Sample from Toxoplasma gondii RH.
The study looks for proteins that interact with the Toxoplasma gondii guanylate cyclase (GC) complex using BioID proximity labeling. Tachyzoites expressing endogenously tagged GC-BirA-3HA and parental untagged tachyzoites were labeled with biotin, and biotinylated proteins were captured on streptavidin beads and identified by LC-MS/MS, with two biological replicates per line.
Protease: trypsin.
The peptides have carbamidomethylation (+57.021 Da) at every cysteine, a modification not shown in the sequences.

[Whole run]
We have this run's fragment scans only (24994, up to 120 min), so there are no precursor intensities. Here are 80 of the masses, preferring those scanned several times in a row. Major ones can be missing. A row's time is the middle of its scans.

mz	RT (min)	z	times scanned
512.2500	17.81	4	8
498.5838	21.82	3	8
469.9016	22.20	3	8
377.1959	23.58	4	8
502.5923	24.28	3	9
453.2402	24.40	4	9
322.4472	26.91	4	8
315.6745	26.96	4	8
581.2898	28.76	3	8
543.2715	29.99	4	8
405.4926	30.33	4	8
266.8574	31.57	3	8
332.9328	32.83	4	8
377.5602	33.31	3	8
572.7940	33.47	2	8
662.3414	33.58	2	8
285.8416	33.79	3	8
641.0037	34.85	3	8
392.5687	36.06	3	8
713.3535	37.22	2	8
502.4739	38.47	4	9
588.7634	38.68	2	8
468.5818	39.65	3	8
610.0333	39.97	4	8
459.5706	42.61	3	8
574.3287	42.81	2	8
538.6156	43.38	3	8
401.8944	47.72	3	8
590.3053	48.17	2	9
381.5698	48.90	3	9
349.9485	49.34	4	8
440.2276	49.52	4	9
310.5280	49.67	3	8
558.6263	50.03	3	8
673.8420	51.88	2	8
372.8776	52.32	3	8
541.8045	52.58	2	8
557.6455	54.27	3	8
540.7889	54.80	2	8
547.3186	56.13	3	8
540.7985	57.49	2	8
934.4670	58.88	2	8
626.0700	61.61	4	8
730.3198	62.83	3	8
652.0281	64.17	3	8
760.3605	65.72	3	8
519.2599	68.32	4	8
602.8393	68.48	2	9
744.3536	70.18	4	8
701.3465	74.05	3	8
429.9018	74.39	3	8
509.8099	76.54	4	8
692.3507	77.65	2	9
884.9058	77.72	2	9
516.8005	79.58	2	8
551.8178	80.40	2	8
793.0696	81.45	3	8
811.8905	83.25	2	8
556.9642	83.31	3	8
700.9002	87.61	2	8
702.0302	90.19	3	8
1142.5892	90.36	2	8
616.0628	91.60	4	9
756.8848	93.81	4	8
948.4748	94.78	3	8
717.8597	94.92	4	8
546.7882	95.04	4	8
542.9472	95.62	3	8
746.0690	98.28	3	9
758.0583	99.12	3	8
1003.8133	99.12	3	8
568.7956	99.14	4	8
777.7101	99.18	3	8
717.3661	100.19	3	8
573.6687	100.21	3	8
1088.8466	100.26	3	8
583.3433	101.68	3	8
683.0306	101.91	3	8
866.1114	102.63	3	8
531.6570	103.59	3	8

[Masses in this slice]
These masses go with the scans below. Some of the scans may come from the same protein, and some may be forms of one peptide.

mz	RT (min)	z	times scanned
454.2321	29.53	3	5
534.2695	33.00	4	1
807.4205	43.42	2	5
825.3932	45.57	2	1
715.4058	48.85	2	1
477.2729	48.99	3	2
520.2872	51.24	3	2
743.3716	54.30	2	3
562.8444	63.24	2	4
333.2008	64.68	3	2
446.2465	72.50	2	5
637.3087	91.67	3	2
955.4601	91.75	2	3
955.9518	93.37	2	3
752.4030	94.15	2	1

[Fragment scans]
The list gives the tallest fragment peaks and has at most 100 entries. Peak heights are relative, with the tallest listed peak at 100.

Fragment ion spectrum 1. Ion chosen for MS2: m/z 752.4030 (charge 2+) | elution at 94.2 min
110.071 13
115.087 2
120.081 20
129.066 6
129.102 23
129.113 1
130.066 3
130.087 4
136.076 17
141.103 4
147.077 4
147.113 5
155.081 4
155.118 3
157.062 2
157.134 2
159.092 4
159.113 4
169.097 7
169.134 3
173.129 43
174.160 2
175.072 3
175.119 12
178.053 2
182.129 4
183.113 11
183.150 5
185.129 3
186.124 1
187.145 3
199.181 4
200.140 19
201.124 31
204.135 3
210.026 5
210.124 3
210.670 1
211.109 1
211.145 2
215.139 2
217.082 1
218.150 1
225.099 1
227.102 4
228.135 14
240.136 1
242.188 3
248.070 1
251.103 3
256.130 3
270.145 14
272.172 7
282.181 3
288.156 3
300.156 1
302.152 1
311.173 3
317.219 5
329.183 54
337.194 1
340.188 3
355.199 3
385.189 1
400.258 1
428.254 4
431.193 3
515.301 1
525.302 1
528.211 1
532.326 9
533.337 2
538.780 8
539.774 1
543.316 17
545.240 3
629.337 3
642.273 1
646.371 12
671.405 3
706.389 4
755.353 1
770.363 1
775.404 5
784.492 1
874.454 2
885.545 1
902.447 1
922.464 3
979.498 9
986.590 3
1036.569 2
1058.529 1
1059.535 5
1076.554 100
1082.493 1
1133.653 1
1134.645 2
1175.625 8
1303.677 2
Top hit: TVQVPGFENPFLR
Confidence in the match: 0.99
Source protein: Fumarate hydratase (TGVEG_267330, V5BD96)
Peak annotations: 175.119 y1 | 532.326 y4 | 646.371 y5 | 775.404 y6 | 979.498 y8 | 1076.554 y9 | 538.780 y9²⁺ | 1175.625 y10 | 1303.677 y11 | 201.124 b2 | 329.183 b3 | 428.254 b4 | 525.302 b5 | 515.301 y4-NH3 | 629.337 y5-NH3 | 1058.529 y9-H2O | 1059.535 y9-NH3 | 183.113 b2-H2O | 311.173 b3-H2O | 173.129 a2 | 400.258 a4 | 155.081 int. PG | 200.140 int. VQ-CO | 228.135 int. VQ | 302.152 int. PGF | 431.193 int. PGFE | 545.240 int. PGFEN | 120.081 Imm-F | 129.113 Imm-R

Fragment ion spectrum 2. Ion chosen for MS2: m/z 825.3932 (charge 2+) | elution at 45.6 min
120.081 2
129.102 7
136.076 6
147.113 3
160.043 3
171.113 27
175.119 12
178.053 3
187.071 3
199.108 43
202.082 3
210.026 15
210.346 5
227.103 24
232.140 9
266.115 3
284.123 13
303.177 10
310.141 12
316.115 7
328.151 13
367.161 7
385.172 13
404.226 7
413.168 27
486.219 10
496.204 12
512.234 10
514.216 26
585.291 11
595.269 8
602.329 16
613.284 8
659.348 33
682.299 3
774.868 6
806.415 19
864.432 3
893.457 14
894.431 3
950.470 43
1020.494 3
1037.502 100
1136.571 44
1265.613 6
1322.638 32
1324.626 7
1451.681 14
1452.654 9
Top hit: TPEGEVSGSFGPTTAGR
Confidence in the match: 0.99
Source protein: Fumarate hydratase (TGVEG_267330, V5BD96)
Peak annotations: 175.119 y1 | 232.140 y2 | 303.177 y3 | 404.226 y4 | 602.329 y6 | 659.348 y7 | 806.415 y8 | 893.457 y9 | 950.470 y10 | 1037.502 y11 | 1136.571 y12 | 1265.613 y13 | 1322.638 y14 | 1451.681 y15 | 774.868 y16²⁺ | 199.108 b2 | 328.151 b3 | 385.172 b4 | 514.216 b5 | 613.284 b6 | 310.141 b3-H2O | 367.161 b4-H2O | 496.204 b5-H2O | 595.269 b6-H2O | 682.299 b7-H2O | 171.113 a2 | 486.219 a5 | 585.291 a6 | 187.071 int. EG | 227.103 int. PE | 266.115 int. PEG-H2O | 284.123 int. PEG | 316.115 int. EGE | 413.168 int. PEGE | 512.234 int. PEGEV | 120.081 Imm-F

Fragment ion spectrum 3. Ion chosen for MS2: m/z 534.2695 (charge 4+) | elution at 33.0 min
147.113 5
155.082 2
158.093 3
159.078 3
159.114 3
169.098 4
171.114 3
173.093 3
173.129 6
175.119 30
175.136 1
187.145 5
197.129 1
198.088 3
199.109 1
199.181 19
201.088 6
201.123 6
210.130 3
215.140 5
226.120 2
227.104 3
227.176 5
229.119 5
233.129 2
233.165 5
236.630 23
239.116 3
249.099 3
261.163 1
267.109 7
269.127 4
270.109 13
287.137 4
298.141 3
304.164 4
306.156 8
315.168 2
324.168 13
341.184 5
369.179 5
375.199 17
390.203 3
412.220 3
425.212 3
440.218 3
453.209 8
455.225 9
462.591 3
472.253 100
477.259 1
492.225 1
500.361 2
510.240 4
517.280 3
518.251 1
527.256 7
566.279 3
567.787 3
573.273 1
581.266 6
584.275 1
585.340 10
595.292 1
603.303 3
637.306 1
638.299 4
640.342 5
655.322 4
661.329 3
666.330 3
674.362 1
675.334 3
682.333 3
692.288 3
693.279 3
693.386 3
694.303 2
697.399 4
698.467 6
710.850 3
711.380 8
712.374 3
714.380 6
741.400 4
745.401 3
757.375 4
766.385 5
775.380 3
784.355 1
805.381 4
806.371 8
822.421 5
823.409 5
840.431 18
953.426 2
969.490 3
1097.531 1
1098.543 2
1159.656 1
Top hit: SVHEGAGKPGDVAGSAELPAER
Confidence in the match: 0.99
Source protein: Phosphatidylserine synthase (TGVEG_273540, A0A125YQZ2)
Peak annotations: 175.119 y1 | 304.164 y2 | 375.199 y3 | 472.253 y4 | 236.630 y4²⁺ | 585.340 y5 | 714.380 y6 | 324.168 b3 | 453.209 b4 | 227.104 b4²⁺ | 510.240 b5 | 581.266 b6 | 638.299 b7 | 766.385 b8 | 518.251 b11²⁺ | 567.787 b12²⁺ | 603.303 b13²⁺ | 675.334 b15²⁺ | 710.850 b16²⁺ | 775.380 b17²⁺ | 158.093 y1-NH3 | 287.137 y2-NH3 | 455.225 y4-NH3 | 169.098 b2-H2O | 306.156 b3-H2O | 492.225 b5-H2O | 666.330 b15-H2O²⁺ | 823.409 b18-NH3²⁺ | 159.114 a2 | 155.082 int. PG | 159.078 int. SA | 171.114 int. VA | 173.093 int. AE-CO | 201.088 int. AE | 239.116 int. HE-CO | 249.099 int. HE-H2O | 267.109 int. HE | 270.109 int. PGD | 298.141 int. PAE | 315.168 int. VAGS | 369.179 int. PGDV | 440.218 int. PGDVA

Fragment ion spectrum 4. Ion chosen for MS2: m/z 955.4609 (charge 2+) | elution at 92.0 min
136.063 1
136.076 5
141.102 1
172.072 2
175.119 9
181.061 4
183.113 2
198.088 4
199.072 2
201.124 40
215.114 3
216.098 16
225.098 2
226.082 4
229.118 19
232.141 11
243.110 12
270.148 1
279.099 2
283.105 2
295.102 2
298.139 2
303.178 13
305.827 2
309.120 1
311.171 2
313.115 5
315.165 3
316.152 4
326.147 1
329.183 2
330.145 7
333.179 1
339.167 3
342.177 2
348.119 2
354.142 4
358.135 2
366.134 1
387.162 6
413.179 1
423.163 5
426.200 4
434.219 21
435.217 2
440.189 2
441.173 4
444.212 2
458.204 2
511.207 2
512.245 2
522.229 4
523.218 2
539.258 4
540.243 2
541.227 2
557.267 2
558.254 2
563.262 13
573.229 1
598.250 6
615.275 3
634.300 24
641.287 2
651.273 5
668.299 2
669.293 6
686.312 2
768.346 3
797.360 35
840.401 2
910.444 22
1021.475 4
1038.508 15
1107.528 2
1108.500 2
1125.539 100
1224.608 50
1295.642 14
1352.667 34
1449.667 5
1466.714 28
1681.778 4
Top hit: DISQNGAVSQLYAEMAGR
Confidence in the match: 0.99
Source protein: 60S ribosomal protein L18a (BN1205_072060, B9PLQ2)
Peak annotations: 175.119 y1 | 232.141 y2 | 303.178 y3 | 434.219 y4 | 563.262 y5 | 634.300 y6 | 797.360 y7 | 910.444 y8 | 1038.508 y9 | 1125.539 y10 | 1224.608 y11 | 1295.642 y12 | 1352.667 y13 | 1466.714 y14 | 229.118 b2 | 316.152 b3 | 444.212 b4 | 558.254 b5 | 615.275 b6 | 686.312 b7 | 215.114 y2-NH3 | 1021.475 y9-NH3 | 1107.528 y10-H2O | 298.139 b3-H2O | 426.200 b4-H2O | 540.243 b5-H2O | 541.227 b5-NH3 | 598.250 b6-NH3 | 668.299 b7-H2O | 201.124 a2 | 172.072 int. NG | 198.088 int. SQ-H2O | 216.098 int. SQ | 243.110 int. QN | 311.171 int. ISQ-H2O | 315.165 int. VSQ | 329.183 int. ISQ | 330.145 int. SQN | 342.177 int. NGAV | 387.162 int. SQNG | 136.076 Imm-Y

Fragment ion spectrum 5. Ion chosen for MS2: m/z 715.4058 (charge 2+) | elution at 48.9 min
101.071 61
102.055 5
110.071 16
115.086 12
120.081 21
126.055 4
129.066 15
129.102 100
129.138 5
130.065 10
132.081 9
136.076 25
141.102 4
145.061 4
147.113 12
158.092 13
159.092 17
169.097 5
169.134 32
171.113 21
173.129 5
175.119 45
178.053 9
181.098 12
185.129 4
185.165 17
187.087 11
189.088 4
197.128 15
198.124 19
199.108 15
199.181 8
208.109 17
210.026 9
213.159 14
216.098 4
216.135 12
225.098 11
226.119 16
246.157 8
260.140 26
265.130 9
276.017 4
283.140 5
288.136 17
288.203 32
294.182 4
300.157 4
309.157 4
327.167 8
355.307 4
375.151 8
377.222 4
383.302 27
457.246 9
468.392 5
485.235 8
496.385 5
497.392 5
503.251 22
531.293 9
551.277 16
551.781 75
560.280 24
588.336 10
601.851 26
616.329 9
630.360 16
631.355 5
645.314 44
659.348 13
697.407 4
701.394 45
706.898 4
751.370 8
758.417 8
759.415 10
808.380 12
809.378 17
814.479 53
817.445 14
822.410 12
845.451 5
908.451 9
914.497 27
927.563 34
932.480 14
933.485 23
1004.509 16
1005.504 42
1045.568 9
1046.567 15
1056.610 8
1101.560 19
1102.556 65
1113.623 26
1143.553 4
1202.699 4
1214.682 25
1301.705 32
Top hit: KSTGEILAVNEIR
Confidence in the match: 0.99
Source protein: 60S ribosomal protein L18a (BN1205_072060, B9PLQ2)
Peak annotations: 175.119 y1 | 288.203 y2 | 531.293 y4 | 630.360 y5 | 701.394 y6 | 814.479 y7 | 927.563 y8 | 1056.610 y9 | 1113.623 y10 | 1214.682 y11 | 1301.705 y12 | 216.135 b2 | 503.251 b5 | 616.329 b6 | 158.092 y1-NH3 | 198.124 b2-H2O | 199.108 b2-NH3 | 300.157 b3-NH3 | 485.235 b5-H2O | 588.336 a6 | 706.898 precursor-NH3²⁺ | 375.151 int. STGE | 102.055 Imm-E
Probably co-isolated: TPQPPVYPMNAGR, 2+, precursor 714.36. Ions: 327.167 b3 | 645.314 y6 | 808.380 y7 | 1101.560 y10

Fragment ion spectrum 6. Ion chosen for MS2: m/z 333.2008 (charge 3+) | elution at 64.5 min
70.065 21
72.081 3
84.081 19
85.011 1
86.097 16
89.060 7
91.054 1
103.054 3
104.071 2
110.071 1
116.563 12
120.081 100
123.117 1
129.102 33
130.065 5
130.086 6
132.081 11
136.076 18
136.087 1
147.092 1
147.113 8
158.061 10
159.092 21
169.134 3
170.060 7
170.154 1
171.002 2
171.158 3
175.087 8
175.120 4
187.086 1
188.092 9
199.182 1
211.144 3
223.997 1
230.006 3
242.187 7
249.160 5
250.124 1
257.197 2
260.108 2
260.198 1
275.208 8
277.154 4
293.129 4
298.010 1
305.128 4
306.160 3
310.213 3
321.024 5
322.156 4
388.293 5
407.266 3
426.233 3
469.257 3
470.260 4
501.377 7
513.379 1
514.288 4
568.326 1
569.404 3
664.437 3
Top hit: FWYLLKK
Confidence in the match: 0.98
Source protein: 60S ribosomal protein L18a (BN1205_072060, B9PLQ2)
Peak annotations: 147.113 y1 | 275.208 y2 | 388.293 y3 | 501.377 y4 | 664.437 y5 | 129.102 y1-H2O | 130.086 y1-NH3 | 257.197 y2-H2O | 306.160 a2 | 242.187 int. LK | 249.160 int. YL-CO | 277.154 int. YL | 84.081 Imm-K-NH3 | 86.097 Imm-L/I | 120.081 Imm-F | 136.076 Imm-Y | 159.092 Imm-W

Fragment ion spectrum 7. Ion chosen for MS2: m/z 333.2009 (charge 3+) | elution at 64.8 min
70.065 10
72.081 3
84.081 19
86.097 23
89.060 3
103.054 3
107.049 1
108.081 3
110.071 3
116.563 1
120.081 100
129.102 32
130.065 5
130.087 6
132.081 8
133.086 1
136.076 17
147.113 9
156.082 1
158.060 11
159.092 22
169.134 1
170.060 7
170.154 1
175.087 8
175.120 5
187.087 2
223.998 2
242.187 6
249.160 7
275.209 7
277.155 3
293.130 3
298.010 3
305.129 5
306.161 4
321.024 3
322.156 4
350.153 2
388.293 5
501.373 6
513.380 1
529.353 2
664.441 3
The same precursor as scan 6 and at about the same time. Shared peaks include that scan's y1, y2, y3, y4 and y5.
Top hit: FWYLLKK
Confidence in the match: 0.99
Source protein: 60S ribosomal protein L18a (BN1205_072060, B9PLQ2)
Peak annotations: 147.113 y1 | 275.209 y2 | 388.293 y3 | 501.373 y4 | 664.441 y5 | 129.102 y1-H2O | 130.087 y1-NH3 | 306.161 a2 | 242.187 int. LK | 249.160 int. YL-CO | 277.155 int. YL | 322.156 int. WY-CO | 350.153 int. WY | 84.081 Imm-K-NH3 | 86.097 Imm-L/I | 120.081 Imm-F | 136.076 Imm-Y | 159.092 Imm-W

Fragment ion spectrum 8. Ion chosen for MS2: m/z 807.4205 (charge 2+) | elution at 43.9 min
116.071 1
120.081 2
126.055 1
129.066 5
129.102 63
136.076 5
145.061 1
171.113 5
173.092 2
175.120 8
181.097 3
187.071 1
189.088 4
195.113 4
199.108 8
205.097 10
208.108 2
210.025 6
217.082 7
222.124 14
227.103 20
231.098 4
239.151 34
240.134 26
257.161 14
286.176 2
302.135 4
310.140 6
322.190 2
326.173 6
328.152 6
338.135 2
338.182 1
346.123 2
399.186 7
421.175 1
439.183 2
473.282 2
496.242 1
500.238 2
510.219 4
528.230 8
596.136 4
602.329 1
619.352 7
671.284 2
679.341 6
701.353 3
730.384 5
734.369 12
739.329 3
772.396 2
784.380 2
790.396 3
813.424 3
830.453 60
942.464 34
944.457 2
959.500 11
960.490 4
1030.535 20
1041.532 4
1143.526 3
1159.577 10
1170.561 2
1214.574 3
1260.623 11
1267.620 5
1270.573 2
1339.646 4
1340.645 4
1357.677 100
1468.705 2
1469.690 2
Top hit: KQPTEAEPNPSLFR
Confidence in the match: 0.99
Source protein: 60S ribosomal protein L18a (BN1205_072060, B9PLQ2)
Peak annotations: 175.120 y1 | 322.190 y2 | 619.352 y5 | 830.453 y7 | 959.500 y8 | 1030.535 y9 | 1159.577 y10 | 1260.623 y11 | 1357.677 y12 | 679.341 y12²⁺ | 257.161 b2 | 784.380 b7 | 602.329 y5-NH3 | 813.424 y7-NH3 | 942.464 y8-NH3 | 1340.645 y12-NH3 | 1468.705 y13-NH3 | 734.369 y13-H2O²⁺ | 239.151 b2-H2O | 240.134 b2-NH3 | 171.113 int. PT-CO | 181.097 int. PT-H2O | 199.108 int. PT | 227.103 int. EP | 231.098 int. TE | 302.135 int. TEA | 310.140 int. PTE-H2O | 328.152 int. PTE | 399.186 int. PTEA | 528.230 int. PTEAE | 120.081 Imm-F

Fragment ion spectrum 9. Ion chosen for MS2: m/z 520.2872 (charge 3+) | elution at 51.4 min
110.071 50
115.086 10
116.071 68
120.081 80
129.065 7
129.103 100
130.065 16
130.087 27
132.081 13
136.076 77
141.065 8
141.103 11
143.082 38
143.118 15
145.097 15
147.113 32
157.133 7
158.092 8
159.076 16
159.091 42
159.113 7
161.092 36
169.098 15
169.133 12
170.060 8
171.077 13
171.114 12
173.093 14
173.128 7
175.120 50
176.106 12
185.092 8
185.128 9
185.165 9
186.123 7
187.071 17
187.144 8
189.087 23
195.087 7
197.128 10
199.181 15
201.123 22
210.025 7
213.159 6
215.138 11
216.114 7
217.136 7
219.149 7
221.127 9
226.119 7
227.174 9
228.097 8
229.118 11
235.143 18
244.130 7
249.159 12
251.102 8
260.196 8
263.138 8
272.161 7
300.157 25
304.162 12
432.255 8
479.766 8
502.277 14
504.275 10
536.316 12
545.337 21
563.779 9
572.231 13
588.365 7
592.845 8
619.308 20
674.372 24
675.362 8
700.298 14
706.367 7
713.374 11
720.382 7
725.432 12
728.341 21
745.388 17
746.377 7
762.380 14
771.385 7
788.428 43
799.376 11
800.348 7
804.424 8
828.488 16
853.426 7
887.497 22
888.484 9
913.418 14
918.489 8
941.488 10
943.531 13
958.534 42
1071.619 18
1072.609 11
Top hit: STGEILAVNEIREK
Confidence in the match: 0.99
Source protein: 60S ribosomal protein L18a (BN1205_072060, B9PLQ2)
Peak annotations: 147.113 y1 | 432.255 y3 | 545.337 y4 | 674.372 y5 | 788.428 y6 | 887.497 y7 | 958.534 y8 | 479.766 y8²⁺ | 1071.619 y9 | 536.316 y9²⁺ | 592.845 y10²⁺ | 189.087 b2 | 129.103 y1-H2O | 130.087 y1-NH3 | 771.385 y6-NH3 | 941.488 y8-NH3 | 171.077 b2-H2O | 228.097 b3-H2O | 161.092 a2 | 300.157 int. GEI

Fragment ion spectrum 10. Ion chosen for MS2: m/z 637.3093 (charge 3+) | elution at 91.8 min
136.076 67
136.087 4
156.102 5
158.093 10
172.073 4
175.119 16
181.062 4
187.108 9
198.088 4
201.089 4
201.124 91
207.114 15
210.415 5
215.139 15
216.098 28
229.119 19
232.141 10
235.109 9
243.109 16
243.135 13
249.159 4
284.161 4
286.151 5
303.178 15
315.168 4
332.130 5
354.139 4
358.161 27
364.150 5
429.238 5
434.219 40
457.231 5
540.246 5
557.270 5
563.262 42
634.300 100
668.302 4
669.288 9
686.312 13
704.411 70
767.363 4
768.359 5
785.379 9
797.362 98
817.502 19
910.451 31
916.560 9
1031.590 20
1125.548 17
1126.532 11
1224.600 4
The same neutral mass as scan 4, in a different charge state and at about the same time. Shared peaks include scan 4's y3, y4, y5, y6, y7, y8, y10 and y11.
Top hit: DISQNGAVSQLYAEMAGR
Confidence in the match: 0.99
Source protein: 60S ribosomal protein L18a (BN1205_072060, B9PLQ2)
Peak annotations: 175.119 y1 | 232.141 y2 | 303.178 y3 | 434.219 y4 | 563.262 y5 | 634.300 y6 | 797.362 y7 | 910.451 y8 | 1125.548 y10 | 1224.600 y11 | 229.119 b2 | 686.312 b7 | 785.379 b8 | 158.093 y1-NH3 | 286.151 y3-NH3 | 540.246 b5-H2O | 668.302 b7-H2O | 669.288 b7-NH3 | 767.363 b8-H2O | 768.359 b8-NH3 | 201.124 a2 | 172.073 int. NG | 187.108 int. VS | 198.088 int. SQ-H2O | 201.089 int. AE | 207.114 int. YA-CO | 216.098 int. SQ | 235.109 int. YA | 243.109 int. QN | 315.168 int. VSQ | 332.130 int. AEM | 364.150 int. YAE | 136.076 Imm-Y

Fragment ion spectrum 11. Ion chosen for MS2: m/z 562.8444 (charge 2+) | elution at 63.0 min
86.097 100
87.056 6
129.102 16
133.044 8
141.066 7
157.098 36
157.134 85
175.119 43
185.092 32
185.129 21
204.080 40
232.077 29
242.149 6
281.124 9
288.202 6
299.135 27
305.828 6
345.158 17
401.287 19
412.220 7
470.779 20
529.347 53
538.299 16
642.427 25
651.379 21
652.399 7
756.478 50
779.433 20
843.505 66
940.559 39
Top hit: ALPSNIQIIR
Confidence in the match: 0.99
Source protein: 60S ribosomal protein L18a (BN1205_072060, B9PLQ2)
Peak annotations: 175.119 y1 | 288.202 y2 | 401.287 y3 | 529.347 y4 | 642.427 y5 | 756.478 y6 | 843.505 y7 | 940.559 y8 | 470.779 y8²⁺ | 185.129 b2 | 157.134 a2 | 157.098 int. PS-CO | 185.092 int. PS | 242.149 int. IQ | 281.124 int. PSN-H2O | 299.135 int. PSN | 412.220 int. LPSN | 86.097 Imm-L/I | 87.056 Imm-N

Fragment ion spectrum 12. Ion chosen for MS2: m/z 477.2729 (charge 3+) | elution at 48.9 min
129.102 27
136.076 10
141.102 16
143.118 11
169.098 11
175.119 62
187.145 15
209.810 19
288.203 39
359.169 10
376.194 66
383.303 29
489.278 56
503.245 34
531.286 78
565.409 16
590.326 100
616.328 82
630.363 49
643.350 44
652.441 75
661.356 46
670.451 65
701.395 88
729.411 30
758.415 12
Same neutral mass as scan 5, in a different charge state and at about the same time. Shared peaks include scan 5's b5, b6, y1, y2, y4, y5 and y6.
Top hit: KSTGEILAVNEIR
Confidence in the match: 0.99
Source protein: 60S ribosomal protein L18a (BN1205_072060, B9PLQ2)
Peak annotations: 175.119 y1 | 288.203 y2 | 531.286 y4 | 630.363 y5 | 701.395 y6 | 503.245 b5 | 616.328 b6 | 729.411 b7

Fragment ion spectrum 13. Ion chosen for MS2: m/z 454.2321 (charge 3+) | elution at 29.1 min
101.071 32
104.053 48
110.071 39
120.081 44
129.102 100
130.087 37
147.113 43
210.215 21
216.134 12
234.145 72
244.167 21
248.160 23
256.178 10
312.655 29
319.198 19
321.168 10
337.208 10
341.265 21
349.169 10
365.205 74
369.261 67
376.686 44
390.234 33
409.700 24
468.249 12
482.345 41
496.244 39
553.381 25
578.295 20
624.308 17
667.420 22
Top hit: RAHMQQLFDSK
Confidence in the match: 0.99
Source protein: 60S ribosomal protein L18a (BN1205_072060, B9PLQ2)
Peak annotations: 147.113 y1 | 234.145 y2 | 349.169 y3 | 365.205 b3 | 496.244 b4 | 624.308 b5 | 312.655 b5²⁺ | 376.686 b6²⁺ | 129.102 y1-H2O | 130.087 y1-NH3 | 216.134 y2-H2O | 337.208 a3 | 468.249 a4 | 101.071 Imm-Q | 104.053 Imm-M | 110.071 Imm-H | 120.081 Imm-F
Probably co-isolated: RVLIANNGMAATK, 3+, precursor 453.59. Ions: 248.160 y2 | 256.178 b2 | 319.198 y3 | 369.261 b3 | 390.234 y4 | 482.345 b4 | 553.381 b5 | 578.295 y6

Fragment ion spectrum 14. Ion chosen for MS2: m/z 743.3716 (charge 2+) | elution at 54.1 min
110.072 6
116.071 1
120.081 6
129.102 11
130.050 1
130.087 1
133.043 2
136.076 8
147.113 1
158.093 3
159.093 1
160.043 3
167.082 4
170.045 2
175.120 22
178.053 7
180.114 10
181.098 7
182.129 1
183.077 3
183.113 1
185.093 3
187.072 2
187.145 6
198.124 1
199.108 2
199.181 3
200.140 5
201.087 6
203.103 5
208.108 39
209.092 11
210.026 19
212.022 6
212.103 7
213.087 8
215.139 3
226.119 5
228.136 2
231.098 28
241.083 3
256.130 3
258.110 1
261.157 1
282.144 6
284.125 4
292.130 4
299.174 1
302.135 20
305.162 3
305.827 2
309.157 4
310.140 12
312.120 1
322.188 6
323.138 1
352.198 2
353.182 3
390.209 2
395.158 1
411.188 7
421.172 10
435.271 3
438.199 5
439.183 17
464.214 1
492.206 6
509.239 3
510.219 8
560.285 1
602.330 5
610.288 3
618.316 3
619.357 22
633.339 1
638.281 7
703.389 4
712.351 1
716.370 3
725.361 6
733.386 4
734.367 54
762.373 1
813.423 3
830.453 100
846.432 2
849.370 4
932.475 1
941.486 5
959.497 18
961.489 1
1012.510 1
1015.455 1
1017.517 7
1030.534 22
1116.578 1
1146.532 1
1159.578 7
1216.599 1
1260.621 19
Relative to scan 8, the neutral mass is about 128.10 Da lighter. Recurring here: scan 8's y1, y2, y5, y7, y8, y9, y10 and y11.
Top hit: QPTEAEPNPSLFR
Confidence in the match: 0.99
Source protein: 60S ribosomal protein L18a (BN1205_072060, B9PLQ2)
Peak annotations: 175.120 y1 | 322.188 y2 | 435.271 y3 | 619.357 y5 | 830.453 y7 | 959.497 y8 | 1030.534 y9 | 1159.578 y10 | 1260.621 y11 | 226.119 b2 | 158.093 y1-NH3 | 305.162 y2-NH3 | 602.330 y5-NH3 | 716.370 y6-NH3 | 813.423 y7-NH3 | 941.486 y8-H2O | 208.108 b2-H2O | 209.092 b2-NH3 | 309.157 b3-H2O | 310.140 b3-NH3 | 438.199 b4-H2O | 439.183 b4-NH3 | 509.239 b5-H2O | 510.219 b5-NH3 | 638.281 b6-H2O | 849.370 b8-H2O | 198.124 a2 | 299.174 a3 | 734.367 precursor-H2O²⁺ | 167.082 int. PS-H2O | 181.098 int. PT-H2O | 183.077 int. EA-H2O | 185.093 int. PS | 199.108 int. PT | 201.087 int. EA | 203.103 int. TE-CO | 212.103 int. PN | 213.087 int. TE-H2O | 231.098 int. TE | 284.125 int. TEA-H2O | 302.135 int. TEA | 120.081 Imm-F

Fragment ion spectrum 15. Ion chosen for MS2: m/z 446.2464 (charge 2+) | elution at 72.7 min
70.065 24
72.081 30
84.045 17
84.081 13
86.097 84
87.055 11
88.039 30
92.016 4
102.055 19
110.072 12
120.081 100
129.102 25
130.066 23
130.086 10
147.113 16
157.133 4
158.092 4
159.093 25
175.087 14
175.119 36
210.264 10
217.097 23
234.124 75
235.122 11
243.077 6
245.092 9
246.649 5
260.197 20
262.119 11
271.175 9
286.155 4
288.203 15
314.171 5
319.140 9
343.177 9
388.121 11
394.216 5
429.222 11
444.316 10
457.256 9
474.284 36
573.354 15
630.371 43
Top hit: NFGVWLR
Confidence in the match: 0.99
Source protein: 60S ribosomal protein L18a (BN1205_072060, B9PLQ2)
Peak annotations: 175.119 y1 | 288.203 y2 | 474.284 y3 | 573.354 y4 | 630.371 y5 | 262.119 b2 | 319.140 b3 | 158.092 y1-NH3 | 271.175 y2-NH3 | 457.256 y3-NH3 | 245.092 b2-NH3 | 87.055 a1 | 234.124 a2 | 286.155 int. VW | 343.177 int. GVW | 72.081 Imm-V | 86.097 Imm-L/I | 120.081 Imm-F | 159.093 Imm-W

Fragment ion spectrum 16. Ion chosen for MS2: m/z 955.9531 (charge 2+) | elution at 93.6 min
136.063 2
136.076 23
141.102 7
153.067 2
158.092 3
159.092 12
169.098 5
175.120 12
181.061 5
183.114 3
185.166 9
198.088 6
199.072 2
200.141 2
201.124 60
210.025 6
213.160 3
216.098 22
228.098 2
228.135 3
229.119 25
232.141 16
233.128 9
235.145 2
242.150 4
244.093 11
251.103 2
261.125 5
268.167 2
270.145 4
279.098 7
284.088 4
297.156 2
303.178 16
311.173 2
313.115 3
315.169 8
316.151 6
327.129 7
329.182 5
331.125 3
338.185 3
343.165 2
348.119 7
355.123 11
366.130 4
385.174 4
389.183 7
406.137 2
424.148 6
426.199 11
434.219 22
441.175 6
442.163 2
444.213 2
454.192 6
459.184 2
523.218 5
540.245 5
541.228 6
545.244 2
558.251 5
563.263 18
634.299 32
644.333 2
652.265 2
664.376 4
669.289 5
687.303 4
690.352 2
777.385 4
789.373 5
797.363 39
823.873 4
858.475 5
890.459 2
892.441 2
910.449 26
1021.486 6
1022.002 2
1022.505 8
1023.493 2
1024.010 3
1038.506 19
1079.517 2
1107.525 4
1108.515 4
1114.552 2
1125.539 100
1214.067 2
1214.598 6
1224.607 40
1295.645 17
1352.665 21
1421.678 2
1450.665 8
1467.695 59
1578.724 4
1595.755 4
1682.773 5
Against scan 4, the neutral mass is about 0.98 Da heavier. The peaks in common include that scan's y6, y7, y8, y9, y10, y11, y12 and y13. Moved by the same mass: scan 4's b7 to 687.303, y14 to 1467.695.
Top hit: DISQN(deam)GAVSQLYAEMAGR
Confidence in the match: 0.95
Source protein: 60S ribosomal protein L18a (BN1205_072060, B9PLQ2)
Peak annotations: 175.120 y1 | 232.141 y2 | 303.178 y3 | 434.219 y4 | 563.263 y5 | 634.299 y6 | 797.363 y7 | 910.449 y8 | 1038.506 y9 | 1125.539 y10 | 1224.607 y11 | 1295.645 y12 | 1352.665 y13 | 1467.695 y14 | 1595.755 y15 | 1682.773 y16 | 229.119 b2 | 316.151 b3 | 444.213 b4 | 687.303 b7 | 158.092 y1-NH3 | 892.441 y8-H2O | 1021.486 y9-NH3 | 1107.525 y10-H2O | 1108.515 y10-NH3 | 1450.665 y14-NH3 | 1578.724 y15-NH3 | 789.373 y15-H2O²⁺ | 426.199 b4-H2O | 541.228 b5-H2O | 669.289 b7-H2O | 201.124 a2 | 198.088 int. SQ-H2O | 216.098 int. SQ | 228.135 int. GAV | 242.150 int. QL | 244.093 int. QN(deam) | 297.156 int. VSQ-H2O | 311.173 int. ISQ-H2O | 313.115 int. SQN(deam)-H2O | 315.169 int. VSQ | 329.182 int. ISQ | 331.125 int. SQN(deam) | 343.165 int. N(deam)GAV | 136.076 Imm-Y

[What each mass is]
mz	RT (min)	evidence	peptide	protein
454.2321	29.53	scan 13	RAHMQQLFDSK	60S ribosomal protein L18a (B9PLQ2)
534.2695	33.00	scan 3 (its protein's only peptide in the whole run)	SVHEGAGKPGDVAGSAELPAER	Phosphatidylserine synthase (A0A125YQZ2) (rests on one peptide)
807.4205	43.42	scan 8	KQPTEAEPNPSLFR	60S ribosomal protein L18a (B9PLQ2)
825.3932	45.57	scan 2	TPEGEVSGSFGPTTAGR	Fumarate hydratase (V5BD96)
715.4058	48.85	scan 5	KSTGEILAVNEIR	60S ribosomal protein L18a (B9PLQ2)
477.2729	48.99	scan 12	KSTGEILAVNEIR	60S ribosomal protein L18a (B9PLQ2)
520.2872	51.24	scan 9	STGEILAVNEIREK	60S ribosomal protein L18a (B9PLQ2)
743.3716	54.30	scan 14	QPTEAEPNPSLFR	60S ribosomal protein L18a (B9PLQ2)
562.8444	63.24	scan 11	ALPSNIQIIR	60S ribosomal protein L18a (B9PLQ2)
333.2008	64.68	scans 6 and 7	FWYLLKK	60S ribosomal protein L18a (B9PLQ2)
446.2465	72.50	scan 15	NFGVWLR	60S ribosomal protein L18a (B9PLQ2)
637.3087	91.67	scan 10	DISQNGAVSQLYAEMAGR	60S ribosomal protein L18a (B9PLQ2)
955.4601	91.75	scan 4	DISQNGAVSQLYAEMAGR	60S ribosomal protein L18a (B9PLQ2)
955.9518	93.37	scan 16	DISQN(deam)GAVSQLYAEMAGR	60S ribosomal protein L18a (B9PLQ2)
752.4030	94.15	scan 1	TVQVPGFENPFLR	Fumarate hydratase (V5BD96)

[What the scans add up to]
- Scans 1 and 2: 2 peptides of Fumarate hydratase (TGVEG_267330, V5BD96). These scans cover residues 259-271 and 663-679 of its 776 residues.
- Scans 4, 5, 6, 7, 8, 9, 10, 11, 12, 13, 14, 15 and 16: 9 peptides of 60S ribosomal protein L18a (BN1205_072060, B9PLQ2). These scans cover residues 20-33, 48-54, 60-74, 81-87, 103-120, 123-132 and 143-153 of its 183 residues.